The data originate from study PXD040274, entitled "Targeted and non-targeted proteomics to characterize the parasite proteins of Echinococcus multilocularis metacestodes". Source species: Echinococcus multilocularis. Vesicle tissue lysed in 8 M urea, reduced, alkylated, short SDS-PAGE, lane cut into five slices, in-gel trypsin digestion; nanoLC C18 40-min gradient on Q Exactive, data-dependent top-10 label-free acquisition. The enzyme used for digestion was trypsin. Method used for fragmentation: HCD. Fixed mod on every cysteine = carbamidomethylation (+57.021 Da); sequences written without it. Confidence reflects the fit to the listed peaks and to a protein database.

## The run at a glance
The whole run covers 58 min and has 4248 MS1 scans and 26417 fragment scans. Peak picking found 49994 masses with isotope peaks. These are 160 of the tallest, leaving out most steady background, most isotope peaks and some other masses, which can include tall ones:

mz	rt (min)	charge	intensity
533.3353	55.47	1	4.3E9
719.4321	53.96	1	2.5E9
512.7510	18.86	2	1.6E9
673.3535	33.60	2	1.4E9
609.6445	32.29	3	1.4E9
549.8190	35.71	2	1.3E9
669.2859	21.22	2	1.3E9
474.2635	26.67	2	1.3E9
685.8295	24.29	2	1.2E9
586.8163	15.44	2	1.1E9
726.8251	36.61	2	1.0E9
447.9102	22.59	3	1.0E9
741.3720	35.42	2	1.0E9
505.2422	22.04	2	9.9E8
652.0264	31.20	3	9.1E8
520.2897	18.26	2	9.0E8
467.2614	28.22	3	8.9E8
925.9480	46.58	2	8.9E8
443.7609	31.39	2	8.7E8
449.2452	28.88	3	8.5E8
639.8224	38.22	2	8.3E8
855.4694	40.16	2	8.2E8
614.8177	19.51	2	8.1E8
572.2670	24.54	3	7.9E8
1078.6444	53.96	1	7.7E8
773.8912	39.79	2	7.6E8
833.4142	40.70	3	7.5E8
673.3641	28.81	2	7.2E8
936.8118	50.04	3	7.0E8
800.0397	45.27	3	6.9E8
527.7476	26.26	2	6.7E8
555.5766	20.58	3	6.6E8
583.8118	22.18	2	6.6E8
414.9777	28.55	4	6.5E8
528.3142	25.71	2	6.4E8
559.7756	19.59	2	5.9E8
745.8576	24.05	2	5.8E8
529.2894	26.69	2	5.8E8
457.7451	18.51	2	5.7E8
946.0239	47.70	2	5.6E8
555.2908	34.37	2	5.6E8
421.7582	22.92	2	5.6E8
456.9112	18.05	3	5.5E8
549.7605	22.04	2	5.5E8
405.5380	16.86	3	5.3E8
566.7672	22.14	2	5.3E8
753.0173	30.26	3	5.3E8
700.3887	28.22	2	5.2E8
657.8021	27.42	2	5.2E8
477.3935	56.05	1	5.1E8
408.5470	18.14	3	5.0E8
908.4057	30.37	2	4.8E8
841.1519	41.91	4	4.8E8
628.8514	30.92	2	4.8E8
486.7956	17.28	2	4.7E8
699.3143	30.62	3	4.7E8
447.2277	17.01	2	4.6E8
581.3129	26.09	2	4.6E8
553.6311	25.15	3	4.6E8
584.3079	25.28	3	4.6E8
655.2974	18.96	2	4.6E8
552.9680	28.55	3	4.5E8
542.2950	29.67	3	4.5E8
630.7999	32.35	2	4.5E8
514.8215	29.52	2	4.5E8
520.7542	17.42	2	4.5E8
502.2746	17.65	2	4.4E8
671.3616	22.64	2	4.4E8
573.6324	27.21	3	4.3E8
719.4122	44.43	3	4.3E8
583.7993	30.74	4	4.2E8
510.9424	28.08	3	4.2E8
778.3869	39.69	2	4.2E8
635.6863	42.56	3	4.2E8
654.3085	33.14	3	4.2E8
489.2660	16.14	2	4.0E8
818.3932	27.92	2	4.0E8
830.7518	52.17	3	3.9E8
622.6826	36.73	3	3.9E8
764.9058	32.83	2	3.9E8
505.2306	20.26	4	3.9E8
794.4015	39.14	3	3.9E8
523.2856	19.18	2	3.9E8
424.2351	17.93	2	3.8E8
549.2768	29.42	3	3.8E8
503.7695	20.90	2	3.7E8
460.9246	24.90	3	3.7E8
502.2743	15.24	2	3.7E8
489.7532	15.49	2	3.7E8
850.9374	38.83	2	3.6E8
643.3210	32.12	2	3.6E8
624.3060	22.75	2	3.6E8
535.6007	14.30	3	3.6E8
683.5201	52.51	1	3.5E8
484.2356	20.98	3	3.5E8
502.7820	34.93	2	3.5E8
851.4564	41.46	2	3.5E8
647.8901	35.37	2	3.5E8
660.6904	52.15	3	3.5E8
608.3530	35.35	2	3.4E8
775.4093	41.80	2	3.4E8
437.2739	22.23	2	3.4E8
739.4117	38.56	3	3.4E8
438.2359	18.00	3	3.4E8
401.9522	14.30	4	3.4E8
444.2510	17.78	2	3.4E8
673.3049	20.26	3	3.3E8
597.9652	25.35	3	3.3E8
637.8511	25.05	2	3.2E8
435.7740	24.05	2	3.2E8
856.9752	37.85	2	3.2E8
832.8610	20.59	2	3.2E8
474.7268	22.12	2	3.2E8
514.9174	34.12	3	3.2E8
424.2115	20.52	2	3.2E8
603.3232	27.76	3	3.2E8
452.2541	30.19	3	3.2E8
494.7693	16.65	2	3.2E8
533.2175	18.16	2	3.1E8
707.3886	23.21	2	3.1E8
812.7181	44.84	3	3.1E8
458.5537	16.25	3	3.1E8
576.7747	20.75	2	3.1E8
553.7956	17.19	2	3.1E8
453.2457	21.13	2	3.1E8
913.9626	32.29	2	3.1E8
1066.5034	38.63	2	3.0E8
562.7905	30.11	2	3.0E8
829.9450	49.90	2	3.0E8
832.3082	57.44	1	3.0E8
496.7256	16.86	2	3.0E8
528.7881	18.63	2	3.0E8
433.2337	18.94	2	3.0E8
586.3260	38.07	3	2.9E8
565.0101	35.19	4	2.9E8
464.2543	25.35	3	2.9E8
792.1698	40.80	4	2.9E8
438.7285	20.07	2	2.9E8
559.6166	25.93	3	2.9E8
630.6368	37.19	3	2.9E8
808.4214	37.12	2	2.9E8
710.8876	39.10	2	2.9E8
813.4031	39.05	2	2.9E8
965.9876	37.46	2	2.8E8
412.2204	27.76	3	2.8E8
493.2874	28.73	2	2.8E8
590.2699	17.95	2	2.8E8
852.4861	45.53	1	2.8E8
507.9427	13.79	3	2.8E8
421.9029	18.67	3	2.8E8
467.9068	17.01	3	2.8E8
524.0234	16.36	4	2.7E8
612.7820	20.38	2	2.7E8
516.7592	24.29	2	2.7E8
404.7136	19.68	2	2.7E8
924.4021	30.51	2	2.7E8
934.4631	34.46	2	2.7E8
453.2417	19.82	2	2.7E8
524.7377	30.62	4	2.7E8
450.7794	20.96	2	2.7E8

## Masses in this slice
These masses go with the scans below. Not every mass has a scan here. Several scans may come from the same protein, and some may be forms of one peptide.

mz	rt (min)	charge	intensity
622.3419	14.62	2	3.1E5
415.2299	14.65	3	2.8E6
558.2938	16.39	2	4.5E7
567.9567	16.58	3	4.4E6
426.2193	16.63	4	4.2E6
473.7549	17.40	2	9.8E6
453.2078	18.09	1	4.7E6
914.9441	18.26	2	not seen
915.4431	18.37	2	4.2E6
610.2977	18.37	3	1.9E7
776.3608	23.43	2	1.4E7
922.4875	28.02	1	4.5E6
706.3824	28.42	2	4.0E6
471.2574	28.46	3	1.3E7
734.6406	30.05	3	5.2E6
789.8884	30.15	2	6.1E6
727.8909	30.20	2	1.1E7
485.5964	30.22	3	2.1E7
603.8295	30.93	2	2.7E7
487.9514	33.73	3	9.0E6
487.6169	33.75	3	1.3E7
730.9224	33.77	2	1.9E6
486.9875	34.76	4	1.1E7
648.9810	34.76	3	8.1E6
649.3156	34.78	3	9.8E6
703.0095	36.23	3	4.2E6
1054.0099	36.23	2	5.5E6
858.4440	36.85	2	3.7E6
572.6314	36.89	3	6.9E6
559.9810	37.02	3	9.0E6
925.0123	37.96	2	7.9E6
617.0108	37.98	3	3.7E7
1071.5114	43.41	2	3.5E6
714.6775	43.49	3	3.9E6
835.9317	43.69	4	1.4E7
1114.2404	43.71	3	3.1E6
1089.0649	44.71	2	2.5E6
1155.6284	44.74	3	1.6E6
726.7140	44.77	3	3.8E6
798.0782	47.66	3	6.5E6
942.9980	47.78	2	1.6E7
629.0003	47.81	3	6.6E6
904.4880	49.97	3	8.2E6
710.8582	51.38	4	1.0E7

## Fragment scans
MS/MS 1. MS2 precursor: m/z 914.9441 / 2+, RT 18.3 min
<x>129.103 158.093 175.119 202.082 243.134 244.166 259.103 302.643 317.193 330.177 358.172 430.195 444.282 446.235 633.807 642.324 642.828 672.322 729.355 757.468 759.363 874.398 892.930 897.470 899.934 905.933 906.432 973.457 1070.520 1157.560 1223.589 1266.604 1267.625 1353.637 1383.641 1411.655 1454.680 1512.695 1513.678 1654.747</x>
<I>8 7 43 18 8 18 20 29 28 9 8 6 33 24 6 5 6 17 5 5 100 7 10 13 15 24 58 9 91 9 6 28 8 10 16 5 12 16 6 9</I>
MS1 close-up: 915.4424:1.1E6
Candidate sequences: {"NSGVTSPGRVDSPEEAAR": "very high, 99%"}
Source protein: Pseudouridine metabolizing bifunctional protein (EmuJ_001035600, A0A068YDK4)
Ion assignments:
158.093 y1-NH3
175.119 y1
202.082 b2
259.103 b3
317.193 y3
330.177 a4
358.172 b4
446.235 y4
633.807 y12-NH3++
642.324 y12++
642.828 y12++ isotope
759.363 y7
874.398 y8
905.933 precursor-H2O++
906.432 precursor-NH3++
973.457 y9
1070.520 b11
1157.560 b12
1266.604 y12-NH3
1353.637 y13-NH3
1383.641 b14
1454.680 y14-NH3
1512.695 b15

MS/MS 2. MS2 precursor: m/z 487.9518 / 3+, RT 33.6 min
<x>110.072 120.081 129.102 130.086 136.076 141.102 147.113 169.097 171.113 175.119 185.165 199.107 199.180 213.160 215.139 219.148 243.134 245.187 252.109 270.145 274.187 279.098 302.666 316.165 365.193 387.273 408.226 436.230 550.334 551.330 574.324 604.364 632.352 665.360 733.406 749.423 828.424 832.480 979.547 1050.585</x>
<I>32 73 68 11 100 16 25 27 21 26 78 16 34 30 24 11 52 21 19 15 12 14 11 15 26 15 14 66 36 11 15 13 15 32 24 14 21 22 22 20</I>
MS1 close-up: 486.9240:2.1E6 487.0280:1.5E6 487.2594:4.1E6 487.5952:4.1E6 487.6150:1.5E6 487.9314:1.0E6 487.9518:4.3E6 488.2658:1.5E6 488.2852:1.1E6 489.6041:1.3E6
Candidate sequences: {"LVTPAFVESELKK via the M+1 peak": "very high, 99%"}
Source protein: Pseudouridine metabolizing bifunctional protein (EmuJ_001035600, A0A068YDK4)
Ion assignments:
120.081 imm. F
129.102 y1-H2O
130.086 y1-NH3
147.113 y1
185.165 a2
213.160 b2
270.145 internal-TPA
316.165 internal-PAF
408.226 y7-NH3++
574.324 y10++
604.364 y5
733.406 y6
832.480 y7
979.547 y8
1050.585 y9

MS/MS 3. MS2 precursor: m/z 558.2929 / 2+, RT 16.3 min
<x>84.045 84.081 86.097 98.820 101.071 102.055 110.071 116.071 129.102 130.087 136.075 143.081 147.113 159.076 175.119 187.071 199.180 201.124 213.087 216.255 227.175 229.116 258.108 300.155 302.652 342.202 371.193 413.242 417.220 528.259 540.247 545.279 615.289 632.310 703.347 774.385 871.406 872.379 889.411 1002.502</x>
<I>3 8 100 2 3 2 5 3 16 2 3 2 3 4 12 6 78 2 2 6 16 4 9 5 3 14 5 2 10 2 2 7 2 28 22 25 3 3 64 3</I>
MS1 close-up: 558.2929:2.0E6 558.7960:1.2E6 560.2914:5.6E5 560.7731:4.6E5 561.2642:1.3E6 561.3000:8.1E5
Candidate sequences: {"LIDAASQGNAR": "very high, 99%"}
Source protein: Pseudouridine metabolizing bifunctional protein (EmuJ_001035600, A0A068YDK4)
Ion assignments:
84.045 imm. Q-NH3
86.097 imm. L/I
101.071 imm. Q
143.081 internal-AA
159.076 internal-AS
175.119 y1
187.071 internal-DA
199.180 a2
201.124 internal-ID-CO
227.175 b2
229.116 internal-ID
258.108 internal-DAA
300.155 internal-IDA
342.202 b3
371.193 internal-IDAA
413.242 b4
417.220 y4
545.279 y5
615.289 y6-NH3
632.310 y6
703.347 y7
774.385 y8
871.406 y9-H2O
872.379 y9-NH3
889.411 y9
1002.502 y10

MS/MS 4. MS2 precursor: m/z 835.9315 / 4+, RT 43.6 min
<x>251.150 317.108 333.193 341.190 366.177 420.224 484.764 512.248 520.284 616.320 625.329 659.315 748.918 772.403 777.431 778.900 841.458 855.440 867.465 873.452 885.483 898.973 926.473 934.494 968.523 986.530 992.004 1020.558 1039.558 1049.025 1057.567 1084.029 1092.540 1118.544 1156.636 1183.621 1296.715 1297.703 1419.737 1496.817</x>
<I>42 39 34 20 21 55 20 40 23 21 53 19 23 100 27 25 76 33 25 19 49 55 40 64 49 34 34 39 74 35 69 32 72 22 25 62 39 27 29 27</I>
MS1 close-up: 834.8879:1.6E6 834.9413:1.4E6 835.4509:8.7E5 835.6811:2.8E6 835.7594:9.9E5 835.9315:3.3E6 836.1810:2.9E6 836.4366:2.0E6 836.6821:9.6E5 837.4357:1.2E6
Candidate sequences: {"LSSSHIFLTAVSNDADGQSLLYSRPFISWK via the M+1 peak": "very high, 99%"}
Source protein: Pseudouridine metabolizing bifunctional protein (EmuJ_001035600, A0A068YDK4)
Ion assignments:
251.150 internal-HI
317.108 internal-SND
333.193 y2
420.224 y3
484.764 b9-H2O++
512.248 b5
520.284 b10-H2O++
625.329 b6
748.918 y12++
772.403 b7
777.431 y6
841.458 y14++
867.465 b8-H2O
885.483 b8
898.973 y15++
934.494 y16++
968.523 b9-H2O
986.530 b9
992.004 y17++
1020.558 y8
1039.558 b10-H2O
1049.025 y18++
1057.567 b10
1084.029 y19-NH3++
1092.540 y19++
1156.636 b11
1183.621 y9
1296.715 y10
1496.817 y12

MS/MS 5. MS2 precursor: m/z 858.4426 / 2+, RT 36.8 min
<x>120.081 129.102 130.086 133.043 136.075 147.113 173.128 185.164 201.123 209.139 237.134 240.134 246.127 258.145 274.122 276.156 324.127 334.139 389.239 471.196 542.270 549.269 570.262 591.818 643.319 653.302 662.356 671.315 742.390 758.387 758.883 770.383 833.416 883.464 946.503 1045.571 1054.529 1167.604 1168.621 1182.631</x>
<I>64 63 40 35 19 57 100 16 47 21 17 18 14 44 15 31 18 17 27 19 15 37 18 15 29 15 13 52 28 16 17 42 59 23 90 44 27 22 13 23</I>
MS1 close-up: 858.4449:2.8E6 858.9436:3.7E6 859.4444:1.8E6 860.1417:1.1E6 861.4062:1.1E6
Candidate sequences: {"SIFGEHVLGNLCLEK": "very high, 99%"}
Source protein: Coatomer subunit beta (EmuJ_000777200, A0A068Y5X9)
Ion assignments:
120.081 imm. F
129.102 y1-H2O
130.086 y1-NH3
133.043 imm. C(cam)
147.113 y1
173.128 a2
201.123 b2
209.139 internal-HV-CO
237.134 internal-HV
246.127 internal-LC-CO
258.145 y2-H2O
274.122 internal-LC
276.156 y2
324.127 internal-GEH
334.139 internal-FGE
389.239 y3
471.196 internal-FGEH
549.269 y4
591.818 y10++
643.319 a6
653.302 b6-H2O
662.356 y5
671.315 b6
742.390 a7
758.387 y13++
758.883 y13++ isotope
770.383 b7
833.416 y7
883.464 b8
946.503 y8
1045.571 y9
1054.529 b10
1182.631 y10

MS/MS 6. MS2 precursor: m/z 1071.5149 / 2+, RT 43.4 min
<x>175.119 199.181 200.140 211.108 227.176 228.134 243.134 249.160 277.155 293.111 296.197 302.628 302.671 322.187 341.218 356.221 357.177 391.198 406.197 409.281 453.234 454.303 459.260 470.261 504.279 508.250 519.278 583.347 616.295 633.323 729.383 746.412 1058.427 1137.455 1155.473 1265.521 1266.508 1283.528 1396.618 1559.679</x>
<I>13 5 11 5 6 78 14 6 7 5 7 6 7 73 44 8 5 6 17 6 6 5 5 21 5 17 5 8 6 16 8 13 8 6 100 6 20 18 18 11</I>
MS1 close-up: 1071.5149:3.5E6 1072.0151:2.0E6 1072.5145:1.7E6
Candidate sequences: {"INILEYIQPSTCSDADFR": "very high, 99%"}
Source protein: Coatomer subunit beta (EmuJ_000777200, A0A068Y5X9)
Ion assignments:
175.119 y1
199.181 internal-IL-CO
200.140 a2
211.108 b2-NH3
227.176 internal-IL
228.134 b2
243.134 internal-LE
249.160 internal-YI-CO
277.155 internal-YI
293.111 internal-EY
322.187 y2
341.218 b3
356.221 internal-ILE
406.197 internal-LEY
454.303 b4
470.261 internal-NILE
508.250 y4
519.278 internal-ILEY
583.347 b5
729.383 b6-NH3
746.412 b6
1058.427 y9
1137.455 y10-H2O
1155.473 y10
1265.521 y11-H2O
1266.508 y11-NH3
1283.528 y11
1396.618 y12
1559.679 y13

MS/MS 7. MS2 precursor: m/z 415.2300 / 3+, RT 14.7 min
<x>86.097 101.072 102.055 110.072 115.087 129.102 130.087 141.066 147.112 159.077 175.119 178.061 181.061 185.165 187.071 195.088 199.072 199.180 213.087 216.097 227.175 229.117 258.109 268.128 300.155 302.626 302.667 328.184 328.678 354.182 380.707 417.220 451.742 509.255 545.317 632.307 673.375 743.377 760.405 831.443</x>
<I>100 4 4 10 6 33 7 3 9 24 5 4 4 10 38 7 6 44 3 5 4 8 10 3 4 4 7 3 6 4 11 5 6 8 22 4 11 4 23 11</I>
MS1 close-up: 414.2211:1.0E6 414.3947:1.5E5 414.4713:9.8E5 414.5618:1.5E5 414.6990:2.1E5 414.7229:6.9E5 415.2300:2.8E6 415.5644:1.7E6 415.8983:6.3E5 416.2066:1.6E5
Relative to scan 3, this peptide measures about 128.10 Da heavier. Recurring here: scan 3's b2. Shifted by that mass: scan 3's y4 to 545.317 (y5 here), y5 to 673.375 (y6 here), y6 to 760.405 (y7 here), y7 to 831.443 (y8 here).
Candidate sequences: {"LIDAASQGNARK": "very high, 99%"}
Source protein: Pseudouridine metabolizing bifunctional protein (EmuJ_001035600, A0A068YDK4)
Ion assignments:
86.097 imm. L/I
101.072 imm. Q
129.102 y1-H2O
130.087 y1-NH3
141.066 internal-AS-H2O
147.112 y1
159.077 internal-AS
187.071 internal-DA
199.180 a2
216.097 internal-SQ
227.175 b2
229.117 internal-ID
258.109 internal-DAA
300.155 internal-IDA
328.678 y6-NH3++
380.707 y7++
451.742 y9++
509.255 y10++
545.317 y5
673.375 y6
743.377 y7-NH3
760.405 y7
831.443 y8

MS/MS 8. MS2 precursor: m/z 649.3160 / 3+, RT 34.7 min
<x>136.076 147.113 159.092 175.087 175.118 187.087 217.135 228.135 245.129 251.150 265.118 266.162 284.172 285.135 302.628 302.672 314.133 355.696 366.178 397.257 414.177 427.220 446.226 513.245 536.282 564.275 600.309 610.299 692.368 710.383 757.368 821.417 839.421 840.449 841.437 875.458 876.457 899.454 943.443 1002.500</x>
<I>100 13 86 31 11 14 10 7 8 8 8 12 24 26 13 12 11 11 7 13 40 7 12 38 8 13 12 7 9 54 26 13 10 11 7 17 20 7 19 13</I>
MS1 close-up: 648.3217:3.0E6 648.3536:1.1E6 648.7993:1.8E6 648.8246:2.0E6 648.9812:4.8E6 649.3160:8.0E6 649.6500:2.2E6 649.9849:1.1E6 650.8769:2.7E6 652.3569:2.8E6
Candidate sequences: {"FHEVPFWYEPTDLHK via the M+1 peak": "very high, 99%"}
Source protein: Pseudouridine metabolizing bifunctional protein (EmuJ_001035600, A0A068YDK4)
Ion assignments:
136.076 imm. Y
147.113 y1
159.092 imm. W
217.135 internal-PF-CO
245.129 internal-PF
251.150 internal-LH
266.162 y2-H2O
284.172 y2
285.135 b2
314.133 internal-PTD
355.696 y6++
366.178 internal-HEV
397.257 y3
414.177 b3
427.220 internal-PTDL
513.245 b4
564.275 internal-PTDLH
610.299 b5
692.368 y6-H2O
710.383 y6
757.368 b6
821.417 y7-H2O
839.421 y7
943.443 b7

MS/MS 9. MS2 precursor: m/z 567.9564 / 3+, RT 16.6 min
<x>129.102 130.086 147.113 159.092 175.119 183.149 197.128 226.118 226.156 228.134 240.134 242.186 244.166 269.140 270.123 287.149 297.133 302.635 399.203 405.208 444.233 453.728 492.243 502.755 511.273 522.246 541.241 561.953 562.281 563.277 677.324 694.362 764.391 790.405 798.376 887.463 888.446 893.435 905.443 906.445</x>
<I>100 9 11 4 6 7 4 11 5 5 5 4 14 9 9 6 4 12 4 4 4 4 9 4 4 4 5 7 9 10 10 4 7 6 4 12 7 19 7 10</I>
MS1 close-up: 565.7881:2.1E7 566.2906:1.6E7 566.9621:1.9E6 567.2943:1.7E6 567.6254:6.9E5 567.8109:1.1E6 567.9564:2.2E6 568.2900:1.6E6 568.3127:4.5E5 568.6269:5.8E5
Candidate sequences: {"QWKDEKPLNASGSNK": "very high, 99%"}
Source protein: Coatomer subunit beta (EmuJ_000777200, A0A068Y5X9)
Ion assignments:
129.102 y1-H2O
130.086 y1-NH3
147.113 y1
159.092 imm. W
287.149 a2
297.133 b2-H2O
399.203 b6-H2O++
405.208 y4
444.233 y9++
492.243 y5
541.241 b4-NH3
561.953 precursor-H2O+++
562.281 precursor-NH3+++
563.277 y6
677.324 y7
694.362 y13++
790.405 y8
798.376 b6-NH3
887.463 y9

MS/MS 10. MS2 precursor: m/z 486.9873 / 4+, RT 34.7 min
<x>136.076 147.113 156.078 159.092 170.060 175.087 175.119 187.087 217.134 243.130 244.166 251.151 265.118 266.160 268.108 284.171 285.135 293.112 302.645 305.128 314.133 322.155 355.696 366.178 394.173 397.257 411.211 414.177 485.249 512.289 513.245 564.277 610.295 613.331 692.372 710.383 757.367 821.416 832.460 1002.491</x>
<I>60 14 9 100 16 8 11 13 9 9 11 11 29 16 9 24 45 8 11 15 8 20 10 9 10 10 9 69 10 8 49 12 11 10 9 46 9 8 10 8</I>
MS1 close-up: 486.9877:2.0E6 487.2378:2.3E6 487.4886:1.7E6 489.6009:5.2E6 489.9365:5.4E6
Candidate sequences: {"FHEVPFWYEPTDLHK": "very high, 99%"}
Source protein: Pseudouridine metabolizing bifunctional protein (EmuJ_001035600, A0A068YDK4)
Ion assignments:
136.076 imm. Y
147.113 y1
159.092 imm. W
251.151 internal-LH
265.118 internal-YE-CO
266.160 y2-H2O
284.171 y2
285.135 b2
293.112 internal-YE
314.133 internal-PTD
355.696 y6++
366.178 internal-HEV
397.257 y3
411.211 y7-H2O++
414.177 b3
485.249 a4
513.245 b4
564.277 internal-PTDLH
610.295 b5
613.331 y5
692.372 y6-H2O
710.383 y6
757.367 b6
821.416 y7-H2O
1002.491 y8

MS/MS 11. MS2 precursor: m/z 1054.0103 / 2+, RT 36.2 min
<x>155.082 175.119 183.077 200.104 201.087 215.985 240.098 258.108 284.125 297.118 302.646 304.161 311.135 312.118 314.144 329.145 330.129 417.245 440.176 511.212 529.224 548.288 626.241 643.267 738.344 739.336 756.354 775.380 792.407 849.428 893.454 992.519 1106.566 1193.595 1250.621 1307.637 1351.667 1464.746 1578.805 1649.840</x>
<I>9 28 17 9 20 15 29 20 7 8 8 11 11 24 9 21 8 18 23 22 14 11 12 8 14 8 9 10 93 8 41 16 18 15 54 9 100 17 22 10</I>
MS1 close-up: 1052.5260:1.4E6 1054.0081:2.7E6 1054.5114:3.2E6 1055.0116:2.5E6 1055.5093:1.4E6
Candidate sequences: {"EAEQANITGSNVTPFMLER": "very high, 99%"}
Source protein: Pseudouridine metabolizing bifunctional protein (EmuJ_001035600, A0A068YDK4)
Ion assignments:
175.119 y1
183.077 b2-H2O
200.104 internal-QA
201.087 b2
240.098 internal-EQ-H2O
258.108 internal-EQ
304.161 y2
311.135 internal-AEQ-H2O
312.118 b3-H2O
314.144 internal-QAN
329.145 internal-AEQ
330.129 b3
417.245 y3
440.176 b4-H2O
511.212 b5-H2O
529.224 b5
548.288 y4
626.241 b6-NH3
643.267 b6
738.344 b7-H2O
756.354 b7
775.380 y6-NH3
792.407 y6
893.454 y7
992.519 y8
1106.566 y9
1193.595 y10
1250.621 y11
1351.667 y12
1464.746 y13
1578.805 y14
1649.840 y15

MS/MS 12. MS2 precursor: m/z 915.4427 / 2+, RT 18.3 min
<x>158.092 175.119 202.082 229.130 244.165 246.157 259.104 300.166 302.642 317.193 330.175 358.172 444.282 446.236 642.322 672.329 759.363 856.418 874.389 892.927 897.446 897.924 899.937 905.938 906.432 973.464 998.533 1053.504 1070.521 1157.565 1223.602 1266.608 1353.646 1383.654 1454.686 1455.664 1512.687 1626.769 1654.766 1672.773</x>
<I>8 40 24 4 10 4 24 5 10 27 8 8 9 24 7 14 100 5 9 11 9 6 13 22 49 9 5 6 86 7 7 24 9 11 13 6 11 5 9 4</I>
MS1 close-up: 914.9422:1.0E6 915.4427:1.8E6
Candidate sequences: {"NSGVTSPGRVDSPEEAAR via the M+1 peak": "very high, 99%"}
Source protein: Pseudouridine metabolizing bifunctional protein (EmuJ_001035600, A0A068YDK4)
Ion assignments:
158.092 y1-NH3
175.119 y1
202.082 b2
229.130 y2-NH3
246.157 y2
259.104 b3
300.166 y3-NH3
317.193 y3
330.175 a4
358.172 b4
446.236 y4
642.322 y12++
672.329 y6
759.363 y7
856.418 b9
874.389 y8
905.938 precursor-H2O++
906.432 precursor-NH3++
973.464 y9
1053.504 b11-NH3
1070.521 b11
1157.565 b12
1266.608 y12-NH3
1353.646 y13-NH3
1383.654 b14
1454.686 y14-NH3
1512.687 b15
1626.769 a17
1654.766 b17

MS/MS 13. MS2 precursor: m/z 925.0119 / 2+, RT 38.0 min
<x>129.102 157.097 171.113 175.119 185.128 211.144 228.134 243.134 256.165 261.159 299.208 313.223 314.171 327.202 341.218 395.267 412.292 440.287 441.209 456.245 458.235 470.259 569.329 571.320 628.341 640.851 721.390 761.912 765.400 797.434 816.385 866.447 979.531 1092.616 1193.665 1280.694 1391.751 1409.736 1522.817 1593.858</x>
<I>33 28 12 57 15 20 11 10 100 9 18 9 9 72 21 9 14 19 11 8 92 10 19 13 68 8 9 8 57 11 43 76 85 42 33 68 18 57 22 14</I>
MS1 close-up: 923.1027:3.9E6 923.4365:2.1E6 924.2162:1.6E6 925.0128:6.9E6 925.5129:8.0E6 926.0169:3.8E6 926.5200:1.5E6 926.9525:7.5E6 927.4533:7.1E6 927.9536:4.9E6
Candidate sequences: {"GVVALESTILTHGLPADR": "very high, 99%"}
Source protein: Pseudouridine metabolizing bifunctional protein (EmuJ_001035600, A0A068YDK4)
Ion assignments:
129.102 a2
157.097 b2
171.113 internal-VA
175.119 y1
185.128 internal-AL
211.144 internal-LP
243.134 internal-LE
256.165 b3
299.208 a4
314.171 internal-ALE
327.202 b4
412.292 a5
440.287 b5
441.209 y4-NH3
458.235 y4
569.329 b6
571.320 y5
628.341 y6
640.851 y12++
761.912 y14++
765.400 y7
797.434 y15++
866.447 y8
979.531 y9
1092.616 y10
1193.665 y11
1280.694 y12
1409.736 y13
1522.817 y14
1593.858 y15

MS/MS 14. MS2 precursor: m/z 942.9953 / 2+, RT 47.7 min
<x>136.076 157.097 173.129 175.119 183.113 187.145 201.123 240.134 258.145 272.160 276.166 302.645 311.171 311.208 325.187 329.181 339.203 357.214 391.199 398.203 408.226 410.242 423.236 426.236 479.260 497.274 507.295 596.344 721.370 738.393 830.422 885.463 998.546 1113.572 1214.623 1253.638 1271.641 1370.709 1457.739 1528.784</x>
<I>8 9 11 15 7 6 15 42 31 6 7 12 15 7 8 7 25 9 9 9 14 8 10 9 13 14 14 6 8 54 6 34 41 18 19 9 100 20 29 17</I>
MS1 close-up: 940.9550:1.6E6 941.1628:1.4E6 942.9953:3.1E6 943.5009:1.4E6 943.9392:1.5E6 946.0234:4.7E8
Candidate sequences: {"GVTVASVGTDIFPAFFTR": "very high, 99%"}
Source protein: Pseudouridine metabolizing bifunctional protein (EmuJ_001035600, A0A068YDK4)
Ion assignments:
157.097 b2
173.129 internal-VT-CO
175.119 y1
183.113 internal-VT-H2O
201.123 internal-VT
240.134 b3-H2O
258.145 b3
272.160 internal-TVA
276.166 y2
339.203 b4-H2O
357.214 b4
410.242 b5-H2O
423.236 y3
497.274 b6-H2O
596.344 b7-H2O
721.370 y6-NH3
738.393 y6
885.463 y7
998.546 y8
1113.572 y9
1214.623 y10
1253.638 y11-H2O
1271.641 y11
1370.709 y12
1457.739 y13
1528.784 y14

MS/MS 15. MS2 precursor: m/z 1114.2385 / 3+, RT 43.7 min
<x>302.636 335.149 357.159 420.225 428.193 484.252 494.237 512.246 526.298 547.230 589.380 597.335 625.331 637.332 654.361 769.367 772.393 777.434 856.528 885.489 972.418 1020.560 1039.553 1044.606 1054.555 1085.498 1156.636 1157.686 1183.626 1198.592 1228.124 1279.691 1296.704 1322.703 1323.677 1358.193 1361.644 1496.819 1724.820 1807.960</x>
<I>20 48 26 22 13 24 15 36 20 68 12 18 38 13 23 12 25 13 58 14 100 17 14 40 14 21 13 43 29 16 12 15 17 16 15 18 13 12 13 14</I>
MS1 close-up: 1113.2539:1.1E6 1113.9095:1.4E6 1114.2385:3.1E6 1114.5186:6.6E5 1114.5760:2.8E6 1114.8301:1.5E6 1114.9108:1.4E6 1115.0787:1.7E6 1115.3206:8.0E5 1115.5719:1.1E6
Candidate sequences: {"LSSSHIFLTAVSNDADGQSLLYSRPFISWK via the M+1 peak": "high, 90%"}
Source protein: Pseudouridine metabolizing bifunctional protein (EmuJ_001035600, A0A068YDK4)
Ion assignments:
420.225 y3
484.252 a5
494.237 b5-H2O
512.246 b5
597.335 a6
625.331 b6
772.393 b7
777.434 y6
885.489 b8
1020.560 y8
1039.553 b10-H2O
1156.636 b11
1183.626 y9
1228.124 y22++
1279.691 y10-NH3
1296.704 y10
1358.193 y24++
1496.819 y12

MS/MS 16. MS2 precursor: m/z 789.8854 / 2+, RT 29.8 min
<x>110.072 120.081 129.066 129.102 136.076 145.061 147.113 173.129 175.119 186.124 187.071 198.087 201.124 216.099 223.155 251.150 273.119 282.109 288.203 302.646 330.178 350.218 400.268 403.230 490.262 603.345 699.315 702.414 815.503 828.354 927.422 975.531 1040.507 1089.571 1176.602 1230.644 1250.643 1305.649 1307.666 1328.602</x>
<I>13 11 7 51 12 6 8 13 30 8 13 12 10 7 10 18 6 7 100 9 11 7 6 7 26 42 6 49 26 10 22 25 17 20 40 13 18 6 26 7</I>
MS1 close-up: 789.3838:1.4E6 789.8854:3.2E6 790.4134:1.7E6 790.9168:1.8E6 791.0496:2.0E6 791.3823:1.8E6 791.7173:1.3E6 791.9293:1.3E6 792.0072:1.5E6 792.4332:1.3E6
Candidate sequences: {"GSAGESNCIVLSDIR via the M+1 peak": "very high, 99%"}
Source protein: Coatomer subunit beta (EmuJ_000777200, A0A068Y5X9)
Ion assignments:
129.066 internal-AG
145.061 b2
173.129 internal-LS-CO
175.119 y1
187.071 internal-GE
198.087 b3-H2O
201.124 internal-LS
216.099 b3
273.119 b4
288.203 y2
403.230 y3
490.262 y4
603.345 y5
702.414 y6
815.503 y7
975.531 y8
1089.571 y9
1176.602 y10
1305.649 y11

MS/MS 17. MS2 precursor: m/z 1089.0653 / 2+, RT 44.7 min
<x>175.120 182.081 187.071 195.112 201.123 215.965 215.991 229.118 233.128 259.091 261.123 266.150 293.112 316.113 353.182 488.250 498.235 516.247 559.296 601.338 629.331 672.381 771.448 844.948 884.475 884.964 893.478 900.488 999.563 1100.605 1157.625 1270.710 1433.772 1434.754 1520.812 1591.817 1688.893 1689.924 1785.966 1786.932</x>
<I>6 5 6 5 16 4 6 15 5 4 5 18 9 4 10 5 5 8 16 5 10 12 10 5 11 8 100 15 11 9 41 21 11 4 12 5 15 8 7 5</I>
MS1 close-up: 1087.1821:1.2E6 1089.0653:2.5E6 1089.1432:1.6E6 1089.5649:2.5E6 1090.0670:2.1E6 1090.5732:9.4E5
Candidate sequences: {"DIYPPASYLGTVEVLGGGGVGR": "very high, 99%"}
Source protein: Pseudouridine metabolizing bifunctional protein (EmuJ_001035600, A0A068YDK4)
Ion assignments:
175.120 y1
195.112 internal-PP
201.123 a2
229.118 b2
233.128 internal-YP-CO
261.123 internal-YP
266.150 internal-PPA
353.182 internal-PPAS
516.247 internal-PPASY
559.296 y7
629.331 internal-PPASYL
672.381 y8
771.448 y9
844.948 y18++
884.475 y19-H2O++
884.964 y19-NH3++
893.478 y19++
900.488 y10
999.563 y11
1100.605 y12
1157.625 y13
1270.710 y14
1433.772 y15
1520.812 y16
1688.893 y18
1785.966 y19

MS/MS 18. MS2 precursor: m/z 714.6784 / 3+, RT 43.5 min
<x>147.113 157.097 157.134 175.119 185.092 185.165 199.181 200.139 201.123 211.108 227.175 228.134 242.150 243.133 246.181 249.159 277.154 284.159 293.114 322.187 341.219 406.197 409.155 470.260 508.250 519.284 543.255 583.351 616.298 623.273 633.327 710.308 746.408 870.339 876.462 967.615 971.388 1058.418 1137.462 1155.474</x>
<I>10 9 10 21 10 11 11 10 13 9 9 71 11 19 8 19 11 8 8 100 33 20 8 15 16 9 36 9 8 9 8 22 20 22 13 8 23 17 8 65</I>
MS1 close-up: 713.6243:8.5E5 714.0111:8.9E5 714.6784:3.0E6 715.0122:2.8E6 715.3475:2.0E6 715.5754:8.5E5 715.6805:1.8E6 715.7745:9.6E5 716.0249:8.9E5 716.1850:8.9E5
The same neutral mass as scan 6, in a different charge state and at about the same time. Recurring here: that scan's b3, b5, b6, y1, y2, y4, y9 and y10.
Candidate sequences: {"INILEYIQPSTCSDADFR": "very high, 99%"}
Source protein: Coatomer subunit beta (EmuJ_000777200, A0A068Y5X9)
Ion assignments:
157.097 internal-PS-CO
175.119 y1
185.092 internal-PS
199.181 internal-IL-CO
200.139 a2
211.108 b2-NH3
227.175 internal-IL
228.134 b2
242.150 internal-IQ
243.133 internal-LE
249.159 internal-YI-CO
277.154 internal-YI
293.114 internal-EY
322.187 y2
341.219 b3
406.197 internal-LEY
470.260 internal-NILE
508.250 y4
519.284 internal-ILEY
583.351 b5
623.273 y5
710.308 y6
746.408 b6
870.339 y7
971.388 y8
1058.418 y9
1137.462 y10-H2O
1155.474 y10

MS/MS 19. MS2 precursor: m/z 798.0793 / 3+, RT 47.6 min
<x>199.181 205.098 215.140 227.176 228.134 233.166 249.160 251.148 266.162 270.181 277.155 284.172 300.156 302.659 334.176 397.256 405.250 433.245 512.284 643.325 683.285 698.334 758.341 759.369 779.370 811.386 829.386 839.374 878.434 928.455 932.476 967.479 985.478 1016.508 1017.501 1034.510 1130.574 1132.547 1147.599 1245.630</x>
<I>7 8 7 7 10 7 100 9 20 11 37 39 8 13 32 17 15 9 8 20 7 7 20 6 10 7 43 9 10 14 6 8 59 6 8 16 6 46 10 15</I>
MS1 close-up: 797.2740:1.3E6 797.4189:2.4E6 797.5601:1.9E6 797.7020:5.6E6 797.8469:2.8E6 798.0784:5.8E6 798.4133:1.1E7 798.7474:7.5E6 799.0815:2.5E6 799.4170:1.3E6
Candidate sequences: {"YIGVLNSTGELLFGVADMDIHK": "very high, 99%"}
Source protein: Pseudouridine metabolizing bifunctional protein (EmuJ_001035600, A0A068YDK4)
Ion assignments:
199.181 internal-LL-CO
205.098 internal-FG
227.176 internal-LL
228.134 internal-LN
249.160 a2
266.162 y2-H2O
270.181 internal-IGV
277.155 b2
284.172 y2
300.156 internal-GEL
334.176 b3
397.256 y3
405.250 a4
433.245 b4
512.284 y4
643.325 y5
829.386 y7
928.455 y8
985.478 y9
1016.508 b10-H2O
1034.510 b10
1130.574 b11-NH3
1132.547 y10
1147.599 b11
1245.630 y11

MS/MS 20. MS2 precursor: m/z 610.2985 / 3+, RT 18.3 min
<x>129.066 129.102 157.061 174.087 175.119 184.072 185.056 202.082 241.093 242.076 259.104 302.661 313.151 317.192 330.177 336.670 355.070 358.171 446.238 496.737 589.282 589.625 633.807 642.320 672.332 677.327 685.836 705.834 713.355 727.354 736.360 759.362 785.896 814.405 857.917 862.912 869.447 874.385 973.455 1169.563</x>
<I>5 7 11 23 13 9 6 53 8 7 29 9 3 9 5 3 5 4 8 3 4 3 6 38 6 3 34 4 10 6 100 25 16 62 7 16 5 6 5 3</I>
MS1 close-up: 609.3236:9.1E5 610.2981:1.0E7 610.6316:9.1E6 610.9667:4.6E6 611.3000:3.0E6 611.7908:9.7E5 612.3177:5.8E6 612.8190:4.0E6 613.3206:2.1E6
Same neutral mass as scan 1, at another charge and at about the same time. Shared peaks include scan 1's b4, y1, y3, y4, y7, y8, y9 and y12++.
Candidate sequences: {"NSGVTSPGRVDSPEEAAR": "very high, 99%"}
Source protein: Pseudouridine metabolizing bifunctional protein (EmuJ_001035600, A0A068YDK4)
Ion assignments:
174.087 a2
175.119 y1
184.072 b2-H2O
185.056 b2-NH3
202.082 b2
241.093 b3-H2O
242.076 b3-NH3
259.104 b3
317.192 y3
330.177 a4
336.670 y6++
358.171 b4
446.238 y4
633.807 y12-NH3++
642.320 y12++
672.332 y6
677.327 y13-NH3++
685.836 y13++
727.354 y14-H2O++
736.360 y14++
759.362 y7
785.896 y15++
814.405 y16++
857.917 y17++
874.385 y8
973.455 y9
1169.563 y11-NH3

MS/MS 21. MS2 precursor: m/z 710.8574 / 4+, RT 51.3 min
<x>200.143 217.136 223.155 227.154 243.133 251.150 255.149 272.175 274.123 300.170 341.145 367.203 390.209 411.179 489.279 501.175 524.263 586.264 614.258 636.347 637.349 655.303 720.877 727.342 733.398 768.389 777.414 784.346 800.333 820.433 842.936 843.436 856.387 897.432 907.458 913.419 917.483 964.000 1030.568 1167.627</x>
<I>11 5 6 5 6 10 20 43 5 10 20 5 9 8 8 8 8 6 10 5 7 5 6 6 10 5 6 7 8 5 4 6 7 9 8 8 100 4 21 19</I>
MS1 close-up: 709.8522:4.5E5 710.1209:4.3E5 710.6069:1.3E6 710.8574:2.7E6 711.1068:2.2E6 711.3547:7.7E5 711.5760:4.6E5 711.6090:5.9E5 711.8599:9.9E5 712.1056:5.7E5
Candidate sequences: none found

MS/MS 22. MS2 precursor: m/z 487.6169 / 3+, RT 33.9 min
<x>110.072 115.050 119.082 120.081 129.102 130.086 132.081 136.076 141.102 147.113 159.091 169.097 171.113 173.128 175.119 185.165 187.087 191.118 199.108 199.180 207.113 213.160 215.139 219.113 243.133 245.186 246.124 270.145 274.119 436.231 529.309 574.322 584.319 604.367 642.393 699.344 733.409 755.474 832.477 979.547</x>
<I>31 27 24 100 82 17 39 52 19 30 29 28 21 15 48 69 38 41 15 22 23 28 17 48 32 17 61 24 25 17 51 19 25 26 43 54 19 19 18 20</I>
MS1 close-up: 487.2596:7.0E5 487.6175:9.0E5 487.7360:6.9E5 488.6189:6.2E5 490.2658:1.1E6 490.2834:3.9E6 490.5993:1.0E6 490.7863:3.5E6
Candidate sequences: {"LVTPAFVESELKK": "very high, 99%"}
Source protein: Pseudouridine metabolizing bifunctional protein (EmuJ_001035600, A0A068YDK4)
Ion assignments:
120.081 imm. F
129.102 y1-H2O
130.086 y1-NH3
147.113 y1
185.165 a2
213.160 b2
270.145 internal-TPA
574.322 y10++
604.367 y5
733.409 y6
832.477 y7
979.547 y8

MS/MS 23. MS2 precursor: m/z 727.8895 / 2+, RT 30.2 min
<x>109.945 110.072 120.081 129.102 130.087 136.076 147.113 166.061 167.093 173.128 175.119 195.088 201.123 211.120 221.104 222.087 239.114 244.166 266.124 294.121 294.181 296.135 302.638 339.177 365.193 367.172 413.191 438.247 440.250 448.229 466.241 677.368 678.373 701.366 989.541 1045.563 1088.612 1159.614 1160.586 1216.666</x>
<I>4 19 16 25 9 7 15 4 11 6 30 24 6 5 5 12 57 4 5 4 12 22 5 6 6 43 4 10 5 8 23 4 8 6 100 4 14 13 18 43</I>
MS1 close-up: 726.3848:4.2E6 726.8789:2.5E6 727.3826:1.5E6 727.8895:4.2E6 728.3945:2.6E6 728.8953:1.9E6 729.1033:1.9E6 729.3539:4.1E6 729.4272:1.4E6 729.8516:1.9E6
Candidate sequences: {"THGAVPATVAIFDR": "high, 90%"}
Source protein: Pseudouridine metabolizing bifunctional protein (EmuJ_001035600, A0A068YDK4)
Ion assignments:
110.072 imm. H
120.081 imm. F
167.093 internal-HG-CO
173.128 internal-TV-CO
175.119 y1
195.088 internal-HG
201.123 internal-TV
211.120 a2
221.104 b2-H2O
239.114 b2
266.124 internal-HGA
296.135 b3
339.177 a4
365.193 internal-HGAV
367.172 b4
438.247 a5
440.250 internal-PATVA
448.229 b5-H2O
466.241 b5
677.368 y13++
989.541 y9
1088.612 y10
1216.666 y12

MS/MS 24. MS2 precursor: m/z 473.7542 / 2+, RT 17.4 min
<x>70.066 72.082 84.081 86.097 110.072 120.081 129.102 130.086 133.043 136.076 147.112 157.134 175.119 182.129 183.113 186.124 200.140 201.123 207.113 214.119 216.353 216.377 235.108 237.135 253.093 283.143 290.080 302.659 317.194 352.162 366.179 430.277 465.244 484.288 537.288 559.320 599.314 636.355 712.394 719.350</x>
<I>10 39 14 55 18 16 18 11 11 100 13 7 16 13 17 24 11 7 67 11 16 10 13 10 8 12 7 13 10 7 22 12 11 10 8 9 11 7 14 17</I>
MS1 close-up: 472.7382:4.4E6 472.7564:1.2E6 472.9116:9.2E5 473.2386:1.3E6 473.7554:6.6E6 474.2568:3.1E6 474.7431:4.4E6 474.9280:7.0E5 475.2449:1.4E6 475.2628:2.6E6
Candidate sequences: {"AYLDHVTK": "very high, 99%"}
Source protein: Coatomer subunit beta (EmuJ_000777200, A0A068Y5X9)
Ion assignments:
72.082 imm. V
84.081 imm. K-NH3
86.097 imm. L/I
110.072 imm. H
129.102 y1-H2O
130.086 y1-NH3
136.076 imm. Y
147.112 y1
183.113 internal-VT-H2O
201.123 internal-VT
207.113 a2
235.108 b2
237.135 internal-HV
253.093 internal-DH
352.162 internal-DHV
366.179 internal-LDH
465.244 precursor-NH3++
484.288 y4
599.314 y5
712.394 y6

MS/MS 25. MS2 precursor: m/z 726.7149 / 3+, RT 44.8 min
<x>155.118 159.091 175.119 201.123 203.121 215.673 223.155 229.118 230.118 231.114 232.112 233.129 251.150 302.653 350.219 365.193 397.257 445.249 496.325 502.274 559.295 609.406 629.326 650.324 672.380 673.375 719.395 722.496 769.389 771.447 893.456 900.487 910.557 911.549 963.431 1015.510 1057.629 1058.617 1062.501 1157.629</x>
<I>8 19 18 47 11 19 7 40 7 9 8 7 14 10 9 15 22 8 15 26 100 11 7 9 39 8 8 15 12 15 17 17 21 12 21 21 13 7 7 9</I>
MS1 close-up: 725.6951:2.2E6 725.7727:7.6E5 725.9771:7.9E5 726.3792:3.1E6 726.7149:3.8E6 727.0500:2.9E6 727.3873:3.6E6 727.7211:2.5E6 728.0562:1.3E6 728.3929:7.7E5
Candidate sequences: {"DIYPPASYLGTVEVLGGGGVGR via the M+1 peak": "high, 90%"}
Source protein: Pseudouridine metabolizing bifunctional protein (EmuJ_001035600, A0A068YDK4)
Ion assignments:
175.119 y1
201.123 a2
229.118 b2
445.249 y5
502.274 y6
559.295 y7
629.326 internal-PPASYL
672.380 y8
771.447 y9
900.487 y10
1157.629 y13

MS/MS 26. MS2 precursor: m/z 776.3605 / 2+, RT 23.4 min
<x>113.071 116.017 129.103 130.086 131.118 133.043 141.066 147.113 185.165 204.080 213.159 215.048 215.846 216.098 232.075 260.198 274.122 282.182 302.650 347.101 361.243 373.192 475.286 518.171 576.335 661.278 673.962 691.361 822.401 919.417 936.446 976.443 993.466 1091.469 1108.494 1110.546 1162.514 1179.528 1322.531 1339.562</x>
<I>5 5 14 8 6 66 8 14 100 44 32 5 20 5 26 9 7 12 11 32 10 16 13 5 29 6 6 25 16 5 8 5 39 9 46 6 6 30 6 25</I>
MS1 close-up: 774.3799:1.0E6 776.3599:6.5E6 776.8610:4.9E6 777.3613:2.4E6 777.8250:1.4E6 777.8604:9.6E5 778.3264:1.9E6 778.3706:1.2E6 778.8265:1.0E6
Candidate sequences: {"VICADGNMDTNTLK": "very high, 99%"}
Source protein: Pseudouridine metabolizing bifunctional protein (EmuJ_001035600, A0A068YDK4)
Ion assignments:
129.103 y1-H2O
130.086 y1-NH3
133.043 imm. C(cam)
147.113 y1
185.165 a2
204.080 internal-CA-CO
213.159 b2
216.098 internal-TN
232.075 internal-CA
260.198 y2
274.122 internal-IC
347.101 internal-CAD
361.243 y3
373.192 b3
475.286 y4
576.335 y5
661.278 y12-H2O++
691.361 y6
822.401 y7
919.417 y8-NH3
936.446 y8
976.443 y9-NH3
993.466 y9
1091.469 y10-NH3
1108.494 y10
1162.514 y11-NH3
1179.528 y11
1322.531 y12-NH3
1339.562 y12

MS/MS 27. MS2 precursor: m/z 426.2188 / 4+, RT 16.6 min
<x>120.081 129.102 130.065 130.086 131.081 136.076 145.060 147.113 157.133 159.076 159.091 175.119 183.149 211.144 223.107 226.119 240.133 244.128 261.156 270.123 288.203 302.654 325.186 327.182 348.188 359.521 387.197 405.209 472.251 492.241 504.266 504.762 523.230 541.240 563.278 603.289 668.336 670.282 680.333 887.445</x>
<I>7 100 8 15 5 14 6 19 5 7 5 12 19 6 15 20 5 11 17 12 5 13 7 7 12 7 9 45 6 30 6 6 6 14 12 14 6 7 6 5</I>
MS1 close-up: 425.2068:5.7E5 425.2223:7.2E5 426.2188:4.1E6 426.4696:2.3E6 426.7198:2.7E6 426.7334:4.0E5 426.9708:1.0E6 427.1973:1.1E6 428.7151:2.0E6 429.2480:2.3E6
Same neutral mass as scan 9, in a different charge state and at about the same time. Shared peaks include that scan's y1, y4, y5 and y6.
Candidate sequences: {"QWKDEKPLNASGSNK": "very high, 99%"}
Source protein: Coatomer subunit beta (EmuJ_000777200, A0A068Y5X9)
Ion assignments:
129.102 y1-H2O
130.086 y1-NH3
131.081 y2++
145.060 internal-SG
147.113 y1
159.076 internal-AS
159.091 imm. W
183.149 internal-PL-CO
211.144 internal-PL
244.128 y2-NH3
261.156 y2
325.186 internal-PLN
348.188 y3
387.197 y4-H2O
405.209 y4
492.241 y5
504.266 b8-H2O++
504.762 b8-NH3++
541.240 b4-NH3
563.278 y6
670.282 b5-NH3

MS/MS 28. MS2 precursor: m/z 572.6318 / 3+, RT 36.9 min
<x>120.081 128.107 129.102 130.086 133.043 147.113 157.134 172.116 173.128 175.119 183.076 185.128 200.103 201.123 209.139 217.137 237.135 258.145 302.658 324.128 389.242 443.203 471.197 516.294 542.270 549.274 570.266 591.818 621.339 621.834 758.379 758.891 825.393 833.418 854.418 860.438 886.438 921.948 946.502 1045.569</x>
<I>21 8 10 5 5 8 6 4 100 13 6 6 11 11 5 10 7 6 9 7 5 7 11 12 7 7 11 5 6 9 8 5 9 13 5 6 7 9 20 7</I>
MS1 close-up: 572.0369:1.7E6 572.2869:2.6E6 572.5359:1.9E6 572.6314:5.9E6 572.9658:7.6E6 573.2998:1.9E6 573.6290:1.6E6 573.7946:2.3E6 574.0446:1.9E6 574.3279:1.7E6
The same neutral mass as scan 5, in a different charge state and at about the same time. The peaks in common include that scan's y1, y3, y4, y7, y8, y9, y10++ and y13++.
Candidate sequences: {"SIFGEHVLGNLCLEK": "very high, 99%"}
Source protein: Coatomer subunit beta (EmuJ_000777200, A0A068Y5X9)
Ion assignments:
120.081 imm. F
129.102 y1-H2O
130.086 y1-NH3
133.043 imm. C(cam)
147.113 y1
173.128 a2
201.123 b2
209.139 internal-HV-CO
237.135 internal-HV
258.145 y2-H2O
324.128 internal-GEH
389.242 y3
471.197 internal-FGEH
549.274 y4
591.818 y10++
758.379 y13++
833.418 y7
946.502 y8
1045.569 y9

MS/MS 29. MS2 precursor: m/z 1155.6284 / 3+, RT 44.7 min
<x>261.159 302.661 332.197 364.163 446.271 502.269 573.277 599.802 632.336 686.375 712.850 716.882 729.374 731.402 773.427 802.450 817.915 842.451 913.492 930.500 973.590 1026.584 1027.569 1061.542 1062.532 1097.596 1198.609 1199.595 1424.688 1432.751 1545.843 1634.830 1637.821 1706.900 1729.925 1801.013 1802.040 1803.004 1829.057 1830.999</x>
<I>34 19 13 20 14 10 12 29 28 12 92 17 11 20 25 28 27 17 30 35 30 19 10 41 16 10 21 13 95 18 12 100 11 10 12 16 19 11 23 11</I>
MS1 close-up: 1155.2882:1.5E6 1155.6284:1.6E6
Candidate sequences: {"LFATSLAIRPSSGMLLAVPIPEHMQAVGETVAR via the M+2 peak": "high, 90%"}
Source protein: Pseudouridine metabolizing bifunctional protein (EmuJ_001035600, A0A068YDK4)
Ion assignments:
261.159 b2
332.197 b3
364.163 internal-PEH
446.271 y4
502.269 b5-H2O
599.802 y11++
632.336 y6
712.850 y13++
716.882 b14++
731.402 y7
773.427 b15++
802.450 y8
817.915 y15++
930.500 y9
973.590 b9
1061.542 y10
1198.609 y11
1424.688 y13
1432.751 b14
1545.843 b15
1634.830 y15

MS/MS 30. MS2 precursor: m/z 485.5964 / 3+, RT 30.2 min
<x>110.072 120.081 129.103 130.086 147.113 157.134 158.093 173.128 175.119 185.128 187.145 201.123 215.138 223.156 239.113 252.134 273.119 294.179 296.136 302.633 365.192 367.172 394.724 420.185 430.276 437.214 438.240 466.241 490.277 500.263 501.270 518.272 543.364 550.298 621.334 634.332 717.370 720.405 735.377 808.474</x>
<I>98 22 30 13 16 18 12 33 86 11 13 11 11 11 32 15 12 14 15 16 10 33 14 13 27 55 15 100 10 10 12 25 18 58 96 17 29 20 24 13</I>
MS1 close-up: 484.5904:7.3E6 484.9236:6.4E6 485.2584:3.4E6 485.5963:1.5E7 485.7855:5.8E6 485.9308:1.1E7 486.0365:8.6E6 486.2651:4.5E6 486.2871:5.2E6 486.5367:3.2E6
The same neutral mass as scan 23, in a different charge state and at about the same time. Recurring here: that scan's b2, b3, b4, b5 and y1.
Candidate sequences: {"THGAVPATVAIFDR": "very high, 99%"}
Source protein: Pseudouridine metabolizing bifunctional protein (EmuJ_001035600, A0A068YDK4)
Ion assignments:
110.072 imm. H
120.081 imm. F
157.134 internal-AI-CO
158.093 y1-NH3
173.128 internal-TV-CO
175.119 y1
185.128 internal-AI
201.123 internal-TV
239.113 b2
273.119 y2-NH3
296.136 b3
365.192 internal-HGAV
367.172 b4
420.185 y3-NH3
437.214 y3
466.241 b5
550.298 y4
621.334 y5
634.332 b7
717.370 b8-H2O
720.405 y6
735.377 b8

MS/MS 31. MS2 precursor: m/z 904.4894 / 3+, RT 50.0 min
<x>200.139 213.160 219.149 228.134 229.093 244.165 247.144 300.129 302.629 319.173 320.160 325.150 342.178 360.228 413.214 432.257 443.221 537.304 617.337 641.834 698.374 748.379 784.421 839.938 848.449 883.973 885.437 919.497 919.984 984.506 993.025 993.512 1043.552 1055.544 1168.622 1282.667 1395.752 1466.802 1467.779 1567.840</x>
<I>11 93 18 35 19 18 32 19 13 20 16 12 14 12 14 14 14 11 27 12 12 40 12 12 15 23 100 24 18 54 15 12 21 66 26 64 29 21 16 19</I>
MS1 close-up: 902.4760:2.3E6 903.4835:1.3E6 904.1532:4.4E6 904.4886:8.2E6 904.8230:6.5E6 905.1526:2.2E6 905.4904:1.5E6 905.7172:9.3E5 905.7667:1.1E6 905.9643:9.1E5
Candidate sequences: {"LVLNNATFAAQTAINLAVHMNALSGR via the M+1 peak": "very high, 98%"}
Source protein: Pseudouridine metabolizing bifunctional protein (EmuJ_001035600, A0A068YDK4)
Ion assignments:
200.139 internal-LN-CO
213.160 b2
228.134 internal-LN
229.093 internal-NN
300.129 internal-NNA
319.173 y3
320.160 internal-ATF
342.178 internal-LNN
413.214 internal-LNNA
432.257 y4
443.221 y8++
537.304 b5-NH3
617.337 y6
641.834 y12++
698.374 y13++
748.379 y7
784.421 y15++
839.938 y16-NH3++
848.449 y16++
883.973 y17++
885.437 y8
919.497 y18++
984.506 y9
993.025 y19++
1043.552 y20++
1055.544 y10
1168.622 y11
1282.667 y12
1395.752 y13
1466.802 y14
1567.840 y15

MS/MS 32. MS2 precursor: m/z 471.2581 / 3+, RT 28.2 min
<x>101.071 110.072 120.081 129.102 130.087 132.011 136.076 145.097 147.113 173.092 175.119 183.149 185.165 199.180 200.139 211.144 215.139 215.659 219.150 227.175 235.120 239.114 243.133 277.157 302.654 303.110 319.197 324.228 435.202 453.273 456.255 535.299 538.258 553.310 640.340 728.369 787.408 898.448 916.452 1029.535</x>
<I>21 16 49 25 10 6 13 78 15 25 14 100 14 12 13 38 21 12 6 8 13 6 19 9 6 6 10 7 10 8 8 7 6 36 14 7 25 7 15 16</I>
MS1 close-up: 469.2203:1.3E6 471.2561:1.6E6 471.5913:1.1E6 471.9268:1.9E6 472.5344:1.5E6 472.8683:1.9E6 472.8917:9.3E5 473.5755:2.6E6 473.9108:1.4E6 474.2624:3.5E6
Candidate sequences: {"TAPILEFSPHTAK": "very high, 99%"}
Source protein: Pseudouridine metabolizing bifunctional protein (EmuJ_001035600, A0A068YDK4)
Ion assignments:
110.072 imm. H
120.081 imm. F
129.102 y1-H2O
130.087 y1-NH3
145.097 a2
147.113 y1
173.092 b2
183.149 internal-PI-CO
199.180 internal-IL-CO
200.139 y2-H2O
211.144 internal-PI
215.139 internal-LE-CO
227.175 internal-IL
235.120 internal-PH
239.114 internal-HT
243.133 internal-LE
277.157 y5++
319.197 y3
324.228 internal-PIL
453.273 internal-PILE
456.255 y4
535.299 y5-H2O
553.310 y5
640.340 y6
787.408 y7
898.448 y8-H2O
916.452 y8
1029.535 y9

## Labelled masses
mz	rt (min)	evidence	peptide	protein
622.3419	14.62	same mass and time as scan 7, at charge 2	LIDAASQGNARK	Pseudouridine metabolizing bifunctional protein (A0A068YDK4)
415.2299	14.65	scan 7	LIDAASQGNARK	Pseudouridine metabolizing bifunctional protein (A0A068YDK4)
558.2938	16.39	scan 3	LIDAASQGNAR	Pseudouridine metabolizing bifunctional protein (A0A068YDK4)
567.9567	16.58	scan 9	QWKDEKPLNASGSNK	Coatomer subunit beta (A0A068Y5X9)
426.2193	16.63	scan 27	QWKDEKPLNASGSNK	Coatomer subunit beta (A0A068Y5X9)
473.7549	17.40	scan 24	AYLDHVTK	Coatomer subunit beta (A0A068Y5X9)
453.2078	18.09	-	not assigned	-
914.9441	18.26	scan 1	NSGVTSPGRVDSPEEAAR	Pseudouridine metabolizing bifunctional protein (A0A068YDK4)
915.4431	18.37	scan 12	NSGVTSPGRVDSPEEAAR via the M+1 peak	Pseudouridine metabolizing bifunctional protein (A0A068YDK4)
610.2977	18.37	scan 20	NSGVTSPGRVDSPEEAAR	Pseudouridine metabolizing bifunctional protein (A0A068YDK4)
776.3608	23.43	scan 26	VICADGNMDTNTLK	Pseudouridine metabolizing bifunctional protein (A0A068YDK4)
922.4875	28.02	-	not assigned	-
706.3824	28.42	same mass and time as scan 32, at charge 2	TAPILEFSPHTAK	Pseudouridine metabolizing bifunctional protein (A0A068YDK4)
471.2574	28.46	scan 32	TAPILEFSPHTAK	Pseudouridine metabolizing bifunctional protein (A0A068YDK4)
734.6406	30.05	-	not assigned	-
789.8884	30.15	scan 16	GSAGESNCIVLSDIR via the M+1 peak	Coatomer subunit beta (A0A068Y5X9)
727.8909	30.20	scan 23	THGAVPATVAIFDR	Pseudouridine metabolizing bifunctional protein (A0A068YDK4)
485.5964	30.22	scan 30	THGAVPATVAIFDR	Pseudouridine metabolizing bifunctional protein (A0A068YDK4)
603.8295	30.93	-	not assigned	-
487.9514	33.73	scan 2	LVTPAFVESELKK via the M+1 peak	Pseudouridine metabolizing bifunctional protein (A0A068YDK4)
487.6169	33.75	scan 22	LVTPAFVESELKK	Pseudouridine metabolizing bifunctional protein (A0A068YDK4)
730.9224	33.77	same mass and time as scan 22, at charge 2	LVTPAFVESELKK	Pseudouridine metabolizing bifunctional protein (A0A068YDK4)
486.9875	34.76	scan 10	FHEVPFWYEPTDLHK	Pseudouridine metabolizing bifunctional protein (A0A068YDK4)
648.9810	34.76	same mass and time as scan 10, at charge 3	FHEVPFWYEPTDLHK	Pseudouridine metabolizing bifunctional protein (A0A068YDK4)
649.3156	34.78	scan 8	FHEVPFWYEPTDLHK via the M+1 peak	Pseudouridine metabolizing bifunctional protein (A0A068YDK4)
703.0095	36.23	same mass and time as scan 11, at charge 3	EAEQANITGSNVTPFMLER	Pseudouridine metabolizing bifunctional protein (A0A068YDK4)
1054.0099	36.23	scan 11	EAEQANITGSNVTPFMLER	Pseudouridine metabolizing bifunctional protein (A0A068YDK4)
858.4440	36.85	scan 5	SIFGEHVLGNLCLEK	Coatomer subunit beta (A0A068Y5X9)
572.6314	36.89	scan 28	SIFGEHVLGNLCLEK	Coatomer subunit beta (A0A068Y5X9)
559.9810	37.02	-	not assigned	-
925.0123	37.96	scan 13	GVVALESTILTHGLPADR	Pseudouridine metabolizing bifunctional protein (A0A068YDK4)
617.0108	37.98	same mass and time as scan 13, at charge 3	GVVALESTILTHGLPADR	Pseudouridine metabolizing bifunctional protein (A0A068YDK4)
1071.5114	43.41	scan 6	INILEYIQPSTCSDADFR	Coatomer subunit beta (A0A068Y5X9)
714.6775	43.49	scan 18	INILEYIQPSTCSDADFR	Coatomer subunit beta (A0A068Y5X9)
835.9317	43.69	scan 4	LSSSHIFLTAVSNDADGQSLLYSRPFISWK via the M+1 peak	Pseudouridine metabolizing bifunctional protein (A0A068YDK4)
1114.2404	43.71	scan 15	LSSSHIFLTAVSNDADGQSLLYSRPFISWK via the M+1 peak	Pseudouridine metabolizing bifunctional protein (A0A068YDK4)
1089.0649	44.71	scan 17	DIYPPASYLGTVEVLGGGGVGR	Pseudouridine metabolizing bifunctional protein (A0A068YDK4)
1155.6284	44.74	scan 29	LFATSLAIRPSSGMLLAVPIPEHMQAVGETVAR via the M+2 peak	Pseudouridine metabolizing bifunctional protein (A0A068YDK4)
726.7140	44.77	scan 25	DIYPPASYLGTVEVLGGGGVGR via the M+1 peak	Pseudouridine metabolizing bifunctional protein (A0A068YDK4)
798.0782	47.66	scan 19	YIGVLNSTGELLFGVADMDIHK	Pseudouridine metabolizing bifunctional protein (A0A068YDK4)
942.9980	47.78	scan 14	GVTVASVGTDIFPAFFTR	Pseudouridine metabolizing bifunctional protein (A0A068YDK4)
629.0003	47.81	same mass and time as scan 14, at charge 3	GVTVASVGTDIFPAFFTR	Pseudouridine metabolizing bifunctional protein (A0A068YDK4)
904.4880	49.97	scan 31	LVLNNATFAAQTAINLAVHMNALSGR via the M+1 peak	Pseudouridine metabolizing bifunctional protein (A0A068YDK4)
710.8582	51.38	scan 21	not assigned	-

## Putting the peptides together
- Scans 1, 2, 3, 4, 7, 8, 10, 11, 12, 13, 14, 15, 17, 19, 20, 22, 23, 25, 26, 29, 30, 31 and 32: 16 peptides of Pseudouridine metabolizing bifunctional protein (EmuJ_001035600, A0A068YDK4). These scans cover residues 52-69, 83-96, 110-121, 213-281, 289-307, 323-348, 381-402, 411-488, 496-509 and 517-531 of its 698 residues.
- Scans 5, 6, 9, 16, 18, 24, 27 and 28: 5 peptides of Coatomer subunit beta (EmuJ_000777200, A0A068Y5X9). These scans cover residues 855-887, 910-917, 945-959 and 993-1007 of its 1024 residues.